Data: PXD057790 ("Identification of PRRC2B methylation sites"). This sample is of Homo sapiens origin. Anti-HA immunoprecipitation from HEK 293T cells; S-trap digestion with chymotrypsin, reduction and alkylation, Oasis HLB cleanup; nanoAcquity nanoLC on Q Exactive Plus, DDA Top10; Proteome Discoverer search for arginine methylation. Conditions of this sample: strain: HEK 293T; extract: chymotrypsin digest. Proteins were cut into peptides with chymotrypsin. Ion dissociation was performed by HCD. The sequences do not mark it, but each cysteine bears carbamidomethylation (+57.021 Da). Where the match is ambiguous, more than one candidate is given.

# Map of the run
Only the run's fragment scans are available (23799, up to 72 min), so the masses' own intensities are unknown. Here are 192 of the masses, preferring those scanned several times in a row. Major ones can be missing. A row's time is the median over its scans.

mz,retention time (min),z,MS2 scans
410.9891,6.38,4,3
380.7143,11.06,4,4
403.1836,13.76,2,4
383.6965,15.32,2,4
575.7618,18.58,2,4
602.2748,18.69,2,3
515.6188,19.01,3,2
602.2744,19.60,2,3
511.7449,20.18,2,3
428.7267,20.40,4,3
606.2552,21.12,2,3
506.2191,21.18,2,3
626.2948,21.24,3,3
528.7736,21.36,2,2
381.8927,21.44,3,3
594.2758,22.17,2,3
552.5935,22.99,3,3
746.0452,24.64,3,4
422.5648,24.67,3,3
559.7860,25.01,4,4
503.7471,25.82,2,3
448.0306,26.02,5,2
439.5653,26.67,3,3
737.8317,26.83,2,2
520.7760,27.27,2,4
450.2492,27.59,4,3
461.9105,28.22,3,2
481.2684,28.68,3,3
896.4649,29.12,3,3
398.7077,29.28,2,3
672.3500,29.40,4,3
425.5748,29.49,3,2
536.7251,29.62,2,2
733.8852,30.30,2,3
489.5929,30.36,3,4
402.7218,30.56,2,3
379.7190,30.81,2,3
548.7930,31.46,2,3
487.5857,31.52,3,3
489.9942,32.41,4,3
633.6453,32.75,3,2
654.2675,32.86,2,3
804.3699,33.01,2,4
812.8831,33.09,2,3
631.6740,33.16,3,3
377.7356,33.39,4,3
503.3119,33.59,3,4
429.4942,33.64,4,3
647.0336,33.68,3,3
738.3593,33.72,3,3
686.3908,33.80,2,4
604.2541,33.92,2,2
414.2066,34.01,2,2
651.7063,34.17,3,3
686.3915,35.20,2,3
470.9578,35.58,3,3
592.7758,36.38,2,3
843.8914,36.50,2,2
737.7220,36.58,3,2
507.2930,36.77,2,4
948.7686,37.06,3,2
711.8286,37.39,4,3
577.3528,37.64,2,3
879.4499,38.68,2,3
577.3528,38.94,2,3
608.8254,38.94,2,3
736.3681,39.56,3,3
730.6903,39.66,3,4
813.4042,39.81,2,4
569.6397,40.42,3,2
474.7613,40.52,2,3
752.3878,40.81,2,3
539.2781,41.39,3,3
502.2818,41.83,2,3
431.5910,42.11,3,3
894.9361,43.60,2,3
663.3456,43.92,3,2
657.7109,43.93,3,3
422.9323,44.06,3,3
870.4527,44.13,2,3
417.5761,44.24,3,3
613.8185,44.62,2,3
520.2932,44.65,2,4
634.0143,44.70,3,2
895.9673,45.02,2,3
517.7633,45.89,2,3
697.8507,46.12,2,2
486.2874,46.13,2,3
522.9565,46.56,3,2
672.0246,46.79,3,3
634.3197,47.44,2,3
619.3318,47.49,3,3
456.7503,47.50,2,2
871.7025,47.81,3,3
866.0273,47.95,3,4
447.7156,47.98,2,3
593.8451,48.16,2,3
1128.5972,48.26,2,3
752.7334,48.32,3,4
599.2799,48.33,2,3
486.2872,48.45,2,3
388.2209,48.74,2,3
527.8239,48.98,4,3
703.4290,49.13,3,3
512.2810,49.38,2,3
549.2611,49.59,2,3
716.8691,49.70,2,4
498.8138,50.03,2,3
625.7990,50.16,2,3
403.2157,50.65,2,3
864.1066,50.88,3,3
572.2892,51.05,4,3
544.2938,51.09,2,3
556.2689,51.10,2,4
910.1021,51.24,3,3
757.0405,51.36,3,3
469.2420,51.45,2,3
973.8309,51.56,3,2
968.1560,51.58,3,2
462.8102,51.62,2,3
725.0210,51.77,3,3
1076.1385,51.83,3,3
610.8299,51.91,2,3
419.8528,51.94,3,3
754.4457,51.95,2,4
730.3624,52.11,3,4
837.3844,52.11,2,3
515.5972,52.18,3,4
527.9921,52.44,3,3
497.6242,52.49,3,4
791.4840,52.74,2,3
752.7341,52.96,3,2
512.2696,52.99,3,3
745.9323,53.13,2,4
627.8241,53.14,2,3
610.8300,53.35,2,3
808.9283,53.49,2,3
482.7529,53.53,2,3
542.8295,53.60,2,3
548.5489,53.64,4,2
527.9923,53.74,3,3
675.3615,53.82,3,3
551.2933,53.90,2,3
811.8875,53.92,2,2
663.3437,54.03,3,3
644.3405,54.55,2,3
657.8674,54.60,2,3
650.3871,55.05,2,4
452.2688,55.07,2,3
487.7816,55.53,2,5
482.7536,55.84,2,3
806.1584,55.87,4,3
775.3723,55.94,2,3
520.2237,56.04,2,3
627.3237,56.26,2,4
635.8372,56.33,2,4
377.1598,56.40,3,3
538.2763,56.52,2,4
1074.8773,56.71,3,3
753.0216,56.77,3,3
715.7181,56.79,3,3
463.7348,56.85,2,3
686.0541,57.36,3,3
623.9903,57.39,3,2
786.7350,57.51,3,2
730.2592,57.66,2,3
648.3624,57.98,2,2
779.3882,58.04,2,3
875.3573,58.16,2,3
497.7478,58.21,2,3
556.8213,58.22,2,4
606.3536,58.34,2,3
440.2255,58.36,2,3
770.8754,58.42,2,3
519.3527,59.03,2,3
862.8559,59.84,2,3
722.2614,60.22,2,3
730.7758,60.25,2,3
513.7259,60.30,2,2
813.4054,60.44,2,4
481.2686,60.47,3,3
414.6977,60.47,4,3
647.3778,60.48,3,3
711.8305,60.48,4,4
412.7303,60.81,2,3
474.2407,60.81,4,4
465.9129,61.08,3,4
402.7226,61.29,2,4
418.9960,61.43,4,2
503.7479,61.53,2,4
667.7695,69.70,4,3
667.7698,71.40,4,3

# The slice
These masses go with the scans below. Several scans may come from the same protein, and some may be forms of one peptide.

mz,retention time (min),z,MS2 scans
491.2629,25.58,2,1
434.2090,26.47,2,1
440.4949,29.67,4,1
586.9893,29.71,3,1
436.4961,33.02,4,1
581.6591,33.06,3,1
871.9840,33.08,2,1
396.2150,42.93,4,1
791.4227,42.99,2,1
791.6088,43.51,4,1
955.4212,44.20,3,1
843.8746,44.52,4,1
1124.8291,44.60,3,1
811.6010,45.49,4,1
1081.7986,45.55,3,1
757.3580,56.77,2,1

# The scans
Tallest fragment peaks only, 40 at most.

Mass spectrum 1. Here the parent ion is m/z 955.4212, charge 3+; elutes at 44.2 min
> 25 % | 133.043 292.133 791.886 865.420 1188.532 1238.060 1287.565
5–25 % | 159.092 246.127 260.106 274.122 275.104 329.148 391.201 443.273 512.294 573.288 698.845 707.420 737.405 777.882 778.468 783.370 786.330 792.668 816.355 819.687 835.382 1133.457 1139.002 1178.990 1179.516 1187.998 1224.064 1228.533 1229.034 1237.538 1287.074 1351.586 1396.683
Explained peaks: 292.13 y2 | 391.20 y3 | 443.27 b4 | 835.38 b7 | 1188.00 b20++ | 1237.54 b21++ | 1287.07 b22++ | 274.12 y2-H2O | 512.29 b5-H3PO4 | 737.41 b7-H3PO4 | 1139.00 b20-H3PO4++ | 1178.99 b20-H2O++ | 1188.53 b21-H3PO4++ | 1228.53 b21-H2O++ | 260.11 VC internal | 133.04 immonium C(cam) | 1229.03 b21-H2O++ M+1 | 1287.57 b22++ M+1
Ranked matches: {"SRAKS(ph)PQPPVEEEDEHFDDTVVCL": 0.85}
Protein: Heterogeneous nuclear ribonucleoprotein U (HNRNPU, Q00839)

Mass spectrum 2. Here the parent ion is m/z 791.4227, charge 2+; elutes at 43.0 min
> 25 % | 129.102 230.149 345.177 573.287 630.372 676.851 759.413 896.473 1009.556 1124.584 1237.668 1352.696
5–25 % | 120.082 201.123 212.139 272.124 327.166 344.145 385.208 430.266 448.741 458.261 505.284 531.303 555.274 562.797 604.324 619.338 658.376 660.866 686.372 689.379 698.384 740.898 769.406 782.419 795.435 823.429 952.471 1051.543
Explained peaks: 531.30 y4 | 630.37 y5 | 759.41 y6 | 896.47 y7 | 448.74 y7++ | 1009.56 y8 | 505.28 y8++ | 1124.58 y9 | 562.80 y9++ | 1237.67 y10 | 619.34 y10++ | 1352.70 y11 | 676.85 y11++ | 740.90 y12++ | 230.15 b2 | 345.18 b3 | 458.26 b4 | 573.29 b5 | 686.37 b6 | 823.43 b7 | 952.47 b8 | 1051.54 b9 | 604.32 b10++ | 660.87 b11++ | 689.38 b12++ | 212.14 b2-H2O | 327.17 b3-H2O | 555.27 b5-H2O | 430.27 a4 | 658.38 a6 | 795.44 a7 | 782.42 precursor-H2O++ | 344.15 DID internal
Ranked matches: {"TKDIDIHEVRIGW": 0.99}
Protein: Heterogeneous nuclear ribonucleoprotein U (HNRNPU, Q00839)

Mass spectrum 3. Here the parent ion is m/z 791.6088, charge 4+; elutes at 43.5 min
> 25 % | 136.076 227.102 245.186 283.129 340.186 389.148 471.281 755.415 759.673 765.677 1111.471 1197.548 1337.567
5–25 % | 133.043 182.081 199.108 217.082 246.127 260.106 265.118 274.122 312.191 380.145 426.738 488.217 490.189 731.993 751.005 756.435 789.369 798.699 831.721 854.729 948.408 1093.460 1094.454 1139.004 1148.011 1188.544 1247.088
Explained peaks: 182.08 y1 | 283.13 y2 | 755.42 b7 | 426.74 b8++ | 731.99 b19+++ | 1148.01 b20++ | 765.68 b20+++ | 1197.55 b21++ | 798.70 b21+++ | 1247.09 b22++ | 831.72 b22+++ | 265.12 y2-H2O | 380.15 y3-H2O | 1139.00 b20-H2O++ | 1188.54 b21-H2O++ | 389.15 CLD internal | 488.22 VCLD internal | 133.04 immonium C(cam) | 136.08 immonium Y
Ranked matches: {"SRAKSPQPPVEEEDEHFDDTVVCLDTY": 0.90}
Protein: Heterogeneous nuclear ribonucleoprotein U (HNRNPU, Q00839)
Further peaks fit a co-eluting peptide: KTEMQDNTYPEIL/2 at m/z 791.38, with 245.19 y2 | 471.28 y4 | 948.41 b8 | 1111.47 b9 | 1337.57 b11

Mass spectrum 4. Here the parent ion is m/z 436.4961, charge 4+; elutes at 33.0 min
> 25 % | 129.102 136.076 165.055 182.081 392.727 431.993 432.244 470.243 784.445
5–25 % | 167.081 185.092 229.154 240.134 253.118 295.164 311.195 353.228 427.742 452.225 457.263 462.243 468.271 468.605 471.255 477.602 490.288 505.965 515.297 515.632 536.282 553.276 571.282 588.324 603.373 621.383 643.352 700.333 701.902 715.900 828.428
Explained peaks: 182.08 y1 | 295.16 y2 | 588.32 y4 | 784.45 y6 | 392.73 y6++ | 470.24 b4-H2O | 700.33 b6-H2O | 828.43 b7-H2O | 471.26 b8-H2O++ | 715.90 b12-H2O++ | 431.99 precursor-H2O++++ | 353.23 PVR internal | 490.29 PVRH internal | 603.37 PVRHL internal | 136.08 immonium Y | 432.24 precursor-H2O++++ M+1
Ranked matches: {"EMKVTEKIPVRHLY": 0.90}
Protein: Heterogeneous nuclear ribonucleoprotein U (HNRNPU, Q00839)

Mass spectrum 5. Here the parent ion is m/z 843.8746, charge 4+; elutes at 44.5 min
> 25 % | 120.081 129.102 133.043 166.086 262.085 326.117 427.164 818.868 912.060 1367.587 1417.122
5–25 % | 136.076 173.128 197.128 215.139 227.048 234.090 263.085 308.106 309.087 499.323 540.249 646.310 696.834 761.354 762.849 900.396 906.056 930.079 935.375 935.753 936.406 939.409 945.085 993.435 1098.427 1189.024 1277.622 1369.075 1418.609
Explained peaks: 166.09 y1 | 326.12 y2 | 427.16 y3 | 540.25 y4 | 499.32 b5 | 646.31 b11++ | 696.83 b12++ | 761.35 b13++ | 818.87 b14++ | 900.40 b15++ | 993.44 b17++ | 1367.59 b23++ | 912.06 b23+++ | 1417.12 b24++ | 945.09 b24+++ | 308.11 y2-H2O | 173.13 a2 | 197.13 IT-H2O internal | 215.14 IT internal | 234.09 TC-CO internal | 262.09 TC internal | 120.08 immonium F | 133.04 immonium C(cam) | 136.08 immonium Y
Ranked matches: {"SLKGIKTCNCETEDYGEKFDENDVITCF": 0.90}
Protein: Heterogeneous nuclear ribonucleoprotein U (HNRNPU, Q00839)

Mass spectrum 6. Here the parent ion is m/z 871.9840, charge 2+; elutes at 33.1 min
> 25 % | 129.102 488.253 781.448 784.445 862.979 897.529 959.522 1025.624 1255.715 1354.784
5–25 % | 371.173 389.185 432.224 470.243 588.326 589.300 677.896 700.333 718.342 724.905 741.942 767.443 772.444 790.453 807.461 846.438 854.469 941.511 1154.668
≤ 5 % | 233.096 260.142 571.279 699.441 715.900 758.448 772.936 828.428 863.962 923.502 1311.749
Explained peaks: 432.22 y3 | 588.33 y4 | 784.45 y6 | 897.53 y7 | 1025.62 y8 | 1154.67 y9 | 1255.72 y10 | 1354.78 y11 | 677.90 y11++ | 741.94 y12++ | 807.46 y13++ | 389.19 b3 | 488.25 b4 | 589.30 b5 | 718.34 b6 | 846.44 b7 | 959.52 b8 | 1311.75 b11 | 724.91 b12++ | 781.45 b13++ | 371.17 b3-H2O | 470.24 b4-H2O | 700.33 b6-H2O | 828.43 b7-H2O | 941.51 b8-H2O | 715.90 b12-H2O++ | 772.44 b13-H2O++ | 772.94 b13-NH3++ | 233.10 a2 | 862.98 precursor-H2O++ | 260.14 MK internal
Ranked matches: {"EMKVTEKIPVRHLY": 0.99}
Protein: Heterogeneous nuclear ribonucleoprotein U (HNRNPU, Q00839)

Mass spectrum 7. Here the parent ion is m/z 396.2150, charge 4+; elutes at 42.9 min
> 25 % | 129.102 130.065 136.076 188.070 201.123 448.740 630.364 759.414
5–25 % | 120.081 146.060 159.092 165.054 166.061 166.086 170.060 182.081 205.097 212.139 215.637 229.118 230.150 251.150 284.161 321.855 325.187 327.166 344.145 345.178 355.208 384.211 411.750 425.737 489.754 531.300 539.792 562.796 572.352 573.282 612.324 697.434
Same neutral mass as scan 2, in a different charge state and at about the same time. Shared peaks include scan 2's b2, b3, b5, y4, y6, y7++ and y9++.
Explained peaks: 205.10 y1 | 531.30 y4 | 759.41 y6 | 448.74 y7++ | 562.80 y9++ | 230.15 b2 | 345.18 b3 | 573.28 b5 | 212.14 b2-H2O | 327.17 b3-H2O | 344.15 DID internal | 159.09 immonium W
Ranked matches: {"TKDIDIHEVRIGW": 0.99}
Protein: Heterogeneous nuclear ribonucleoprotein U (HNRNPU, Q00839)

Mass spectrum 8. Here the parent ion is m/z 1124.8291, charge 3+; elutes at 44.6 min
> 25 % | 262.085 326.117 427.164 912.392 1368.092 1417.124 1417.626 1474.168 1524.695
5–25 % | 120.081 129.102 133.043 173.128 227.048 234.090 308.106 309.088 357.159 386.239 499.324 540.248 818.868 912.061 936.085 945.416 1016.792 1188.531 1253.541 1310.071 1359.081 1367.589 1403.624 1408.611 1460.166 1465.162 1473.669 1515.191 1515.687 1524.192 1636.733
The same neutral mass as scan 5, at another charge and at about the same time. Recurring here: that scan's b5, b14++, b23++, b24++, y2, y3 and y4.
Explained peaks: 326.12 y2 | 427.16 y3 | 540.25 y4 | 386.24 b4 | 499.32 b5 | 1636.73 b14 | 818.87 b14++ | 1188.53 b20++ | 1310.07 b22++ | 1367.59 b23++ | 1417.12 b24++ | 1473.67 b25++ | 1524.19 b26++ | 308.11 y2-H2O | 1359.08 b23-NH3++ | 1408.61 b24-NH3++ | 1465.16 b25-NH3++ | 1515.19 b26-H2O++ | 1515.69 b26-NH3++ | 173.13 a2 | 234.09 TC-CO internal | 262.09 TC internal | 120.08 immonium F | 133.04 immonium C(cam) | 1368.09 b23++ M+1 | 1417.63 b24++ M+1 | 1474.17 b25++ M+1 | 1524.70 b26++ M+1
Ranked matches: {"SLKGIKTCNCETEDYGEKFDENDVITCF": 0.90}
Protein: Heterogeneous nuclear ribonucleoprotein U (HNRNPU, Q00839)

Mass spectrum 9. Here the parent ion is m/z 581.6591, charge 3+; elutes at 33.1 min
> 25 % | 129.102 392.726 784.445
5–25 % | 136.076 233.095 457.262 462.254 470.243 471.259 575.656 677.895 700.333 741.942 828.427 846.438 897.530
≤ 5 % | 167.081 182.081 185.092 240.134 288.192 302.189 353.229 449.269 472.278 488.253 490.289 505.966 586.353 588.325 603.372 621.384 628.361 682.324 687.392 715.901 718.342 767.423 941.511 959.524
Same neutral mass as scan 4, in a different charge state and at about the same time. The peaks in common include that scan's y1, y4, y6 and y6++.
Explained peaks: 182.08 y1 | 588.33 y4 | 687.39 y5 | 784.45 y6 | 392.73 y6++ | 897.53 y7 | 449.27 y7++ | 628.36 y10++ | 677.90 y11++ | 741.94 y12++ | 488.25 b4 | 718.34 b6 | 846.44 b7 | 959.52 b8 | 767.42 y6-NH3 | 470.24 b4-H2O | 700.33 b6-H2O | 828.43 b7-H2O | 941.51 b8-H2O | 471.26 b8-H2O++ | 715.90 b12-H2O++ | 233.10 a2 | 575.66 precursor-H2O+++ | 353.23 PVR internal | 472.28 TEKI internal | 490.29 PVRH internal | 603.37 PVRHL internal | 136.08 immonium Y
Ranked matches: {"EMKVTEKIPVRHLY": 0.99}
Protein: Heterogeneous nuclear ribonucleoprotein U (HNRNPU, Q00839)

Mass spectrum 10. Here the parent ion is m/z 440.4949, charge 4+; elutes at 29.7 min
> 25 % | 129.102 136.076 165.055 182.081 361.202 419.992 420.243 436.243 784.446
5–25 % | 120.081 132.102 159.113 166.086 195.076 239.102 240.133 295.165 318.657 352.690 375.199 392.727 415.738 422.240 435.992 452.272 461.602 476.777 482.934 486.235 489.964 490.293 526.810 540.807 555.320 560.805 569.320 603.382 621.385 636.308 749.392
Against scan 9, the neutral mass is about 16.00 Da heavier. Shared peaks include that scan's y1, y6 and y6++.
Explained peaks: 182.08 y1 | 295.17 y2 | 784.45 y6 | 392.73 y6++ | 569.32 y9-NH3++ | 486.24 b4-H2O | 435.99 precursor-H2O++++ | 436.24 precursor-NH3++++ | 136.08 immonium Y
Ranked matches: {"EM(ox)KVTEKIPVRHLY": 0.90}
Protein: Heterogeneous nuclear ribonucleoprotein U (HNRNPU, Q00839)

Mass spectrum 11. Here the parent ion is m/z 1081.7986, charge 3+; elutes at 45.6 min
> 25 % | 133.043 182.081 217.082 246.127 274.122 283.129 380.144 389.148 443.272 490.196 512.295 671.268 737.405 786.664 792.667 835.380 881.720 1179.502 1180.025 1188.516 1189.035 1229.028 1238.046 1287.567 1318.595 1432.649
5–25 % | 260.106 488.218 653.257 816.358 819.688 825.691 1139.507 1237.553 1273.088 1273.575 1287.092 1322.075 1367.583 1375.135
Compared with scan 3, this peptide measures about 79.97 Da heavier. The peaks in common include that scan's y1 and y2. Shifted by that mass: scan 3's b7 to 835.38.
Explained peaks: 182.08 y1 | 283.13 y2 | 671.27 y5 | 443.27 b4 | 835.38 b7 | 380.14 y3-H2O | 653.26 y5-H2O | 512.30 b5-H3PO4 | 737.41 b7-H3PO4 | 389.15 CLD internal | 488.22 VCLD internal | 490.20 CLDT internal | 133.04 immonium C(cam)
Ranked matches: {"SRAKS(ph)PQPPVEEEDEHFDDTVVCLDTY": 0.85}
Protein: Heterogeneous nuclear ribonucleoprotein U (HNRNPU, Q00839)

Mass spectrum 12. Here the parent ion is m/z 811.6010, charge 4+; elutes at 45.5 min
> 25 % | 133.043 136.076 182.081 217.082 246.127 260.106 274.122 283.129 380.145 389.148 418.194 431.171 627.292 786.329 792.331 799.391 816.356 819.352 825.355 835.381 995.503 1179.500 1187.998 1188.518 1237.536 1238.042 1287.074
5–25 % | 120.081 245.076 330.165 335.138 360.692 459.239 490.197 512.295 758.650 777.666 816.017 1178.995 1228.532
The same neutral mass as scan 11, at another charge and at about the same time. Shared peaks include scan 11's b7, y1 and y2.
Explained peaks: 182.08 y1 | 283.13 y2 | 835.38 b7 | 418.19 b7++ | 758.65 b19+++ | 1188.00 b20++ | 792.33 b20+++ | 1237.54 b21++ | 825.36 b21+++ | 1287.07 b22++ | 380.15 y3-H2O | 512.30 b5-H3PO4 | 1179.00 b20-H2O++ | 1228.53 b21-H2O++ | 217.08 DT internal | 245.08 ED internal | 246.13 CL-CO internal | 260.11 VC internal | 274.12 CL internal | 330.17 LDT internal | 389.15 CLD internal | 490.20 CLDT internal | 120.08 immonium F | 133.04 immonium C(cam) | 136.08 immonium Y | 1179.50 b20-H2O++ M+1 | 1238.04 b21++ M+1
Ranked matches: {"SRAKS(ph)PQPPVEEEDEHFDDTVVCLDTY": 0.80, "S(ph)RAKSPQPPVEEEDEHFDDTVVCLDTY": 0.05}
The doubt is over which residue is modified.
Protein: Heterogeneous nuclear ribonucleoprotein U (HNRNPU, Q00839)

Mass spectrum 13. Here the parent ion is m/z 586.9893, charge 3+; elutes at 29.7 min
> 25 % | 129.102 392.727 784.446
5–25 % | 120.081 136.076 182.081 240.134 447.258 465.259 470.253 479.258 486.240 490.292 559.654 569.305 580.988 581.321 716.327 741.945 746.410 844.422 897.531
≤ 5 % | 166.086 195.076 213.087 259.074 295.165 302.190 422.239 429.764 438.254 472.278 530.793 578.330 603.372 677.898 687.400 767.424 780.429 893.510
Same neutral mass as scan 10, in a different charge state and at about the same time. The peaks in common include scan 10's y1, y2, y6 and y6++.
Explained peaks: 182.08 y1 | 295.17 y2 | 687.40 y5 | 784.45 y6 | 392.73 y6++ | 897.53 y7 | 677.90 y11++ | 741.95 y12++ | 767.42 y6-NH3 | 213.09 b2-CH4SO | 259.07 b2-H2O | 486.24 b4-H2O | 716.33 b6-H2O | 844.42 b7-H2O | 479.26 b8-H2O++ | 580.99 precursor-H2O+++ | 581.32 precursor-NH3+++ | 472.28 TEKI internal | 490.29 PVRH internal | 603.37 PVRHL internal | 136.08 immonium Y
Ranked matches: {"EM(ox)KVTEKIPVRHLY": 0.99}
Protein: Heterogeneous nuclear ribonucleoprotein U (HNRNPU, Q00839)

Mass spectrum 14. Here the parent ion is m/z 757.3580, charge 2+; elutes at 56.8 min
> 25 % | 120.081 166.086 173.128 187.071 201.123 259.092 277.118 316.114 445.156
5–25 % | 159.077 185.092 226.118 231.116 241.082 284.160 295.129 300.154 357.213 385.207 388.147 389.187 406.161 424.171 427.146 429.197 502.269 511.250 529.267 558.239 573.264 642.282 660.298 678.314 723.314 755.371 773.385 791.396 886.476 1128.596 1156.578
Explained peaks: 166.09 y1 | 295.13 y2 | 424.17 y3 | 723.31 y6 | 201.12 b2 | 678.31 b7 | 791.40 b8 | 277.12 y2-H2O | 406.16 y3-H2O | 284.16 b3-H2O | 385.21 b4-H2O | 529.27 b6-H2O | 660.30 b7-H2O | 773.39 b8-H2O | 886.48 b9-H2O | 173.13 a2 | 159.08 GE-CO internal | 187.07 GE internal | 241.08 EE-H2O internal | 259.09 EE internal | 300.15 LGE internal | 316.11 GEE internal | 389.19 SGML internal | 429.20 LGEE internal | 445.16 GEEE internal | 120.08 immonium F
Ranked matches: {"SLTTSGMLLGEEEF": 0.90}
Protein: Heterogeneous nuclear ribonucleoprotein U (HNRNPU, Q00839)

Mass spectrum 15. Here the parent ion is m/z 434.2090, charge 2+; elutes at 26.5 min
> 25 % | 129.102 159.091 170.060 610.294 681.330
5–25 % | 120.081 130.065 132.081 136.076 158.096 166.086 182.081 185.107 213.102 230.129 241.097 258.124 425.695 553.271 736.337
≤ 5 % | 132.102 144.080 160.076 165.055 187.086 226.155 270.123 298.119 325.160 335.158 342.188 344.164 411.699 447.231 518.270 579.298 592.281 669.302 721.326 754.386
Explained peaks: 182.08 y1 | 553.27 y5 | 610.29 y6 | 681.33 y7 | 258.12 b2 | 592.28 y6-H2O | 335.16 b7-NH3++ | 230.13 a2 | 425.70 precursor-NH3++ | 342.19 AGGR internal | 136.08 immonium Y | 159.09 immonium W
Ranked matches: {"WAGGRASY": 0.99}
Protein: Heterogeneous nuclear ribonucleoprotein U (HNRNPU, Q00839)

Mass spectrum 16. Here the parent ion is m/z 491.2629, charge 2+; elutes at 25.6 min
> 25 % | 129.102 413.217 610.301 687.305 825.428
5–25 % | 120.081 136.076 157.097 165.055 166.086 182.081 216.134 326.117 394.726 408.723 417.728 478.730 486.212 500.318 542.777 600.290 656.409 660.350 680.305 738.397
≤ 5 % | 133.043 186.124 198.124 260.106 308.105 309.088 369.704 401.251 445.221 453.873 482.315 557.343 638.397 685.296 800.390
Explained peaks: 166.09 y1 | 326.12 y2 | 610.30 y5 | 738.40 y6 | 369.70 y6++ | 825.43 y7 | 413.22 y7++ | 157.10 b2 | 557.34 b6 | 656.41 b7 | 408.72 b8++ | 308.11 y2-H2O | 638.40 b7-H2O | 129.10 a2 | 216.13 a3 | 186.12 KG internal | 260.11 VC internal | 401.25 SKGK internal | 445.22 GKVC internal | 120.08 immonium F | 133.04 immonium C(cam)
Ranked matches: {"GVSKGKVCF": 0.99}
Protein: Heterogeneous nuclear ribonucleoprotein U (HNRNPU, Q00839)

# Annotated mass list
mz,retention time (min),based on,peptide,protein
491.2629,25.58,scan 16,GVSKGKVCF,HNRNPU
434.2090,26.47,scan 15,WAGGRASY,HNRNPU
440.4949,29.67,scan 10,EM(ox)KVTEKIPVRHLY,HNRNPU
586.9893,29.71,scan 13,EM(ox)KVTEKIPVRHLY,HNRNPU
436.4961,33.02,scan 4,EMKVTEKIPVRHLY,HNRNPU
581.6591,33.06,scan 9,EMKVTEKIPVRHLY,HNRNPU
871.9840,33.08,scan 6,EMKVTEKIPVRHLY,HNRNPU
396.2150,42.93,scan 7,TKDIDIHEVRIGW,HNRNPU
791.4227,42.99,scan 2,TKDIDIHEVRIGW,HNRNPU
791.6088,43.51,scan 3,SRAKSPQPPVEEEDEHFDDTVVCLDTY,HNRNPU
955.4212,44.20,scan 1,SRAKS(ph)PQPPVEEEDEHFDDTVVCL,HNRNPU
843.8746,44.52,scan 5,SLKGIKTCNCETEDYGEKFDENDVITCF,HNRNPU
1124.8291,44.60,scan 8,SLKGIKTCNCETEDYGEKFDENDVITCF,HNRNPU
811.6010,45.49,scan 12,SRAKS(ph)PQPPVEEEDEHFDDTVVCLDTY (site uncertain),HNRNPU
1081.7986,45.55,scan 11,SRAKS(ph)PQPPVEEEDEHFDDTVVCLDTY,HNRNPU
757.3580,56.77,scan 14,SLTTSGMLLGEEEF,HNRNPU

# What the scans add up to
- Scans 1, 2, 3, 4, 5, 6, 7, 8, 9, 10, 11, 12, 13, 14, 15 and 16: 8 peptides of Heterogeneous nuclear ribonucleoprotein U (HNRNPU, Q00839). These scans cover residues 267-293, 320-377 and 382-409 of its 825 residues.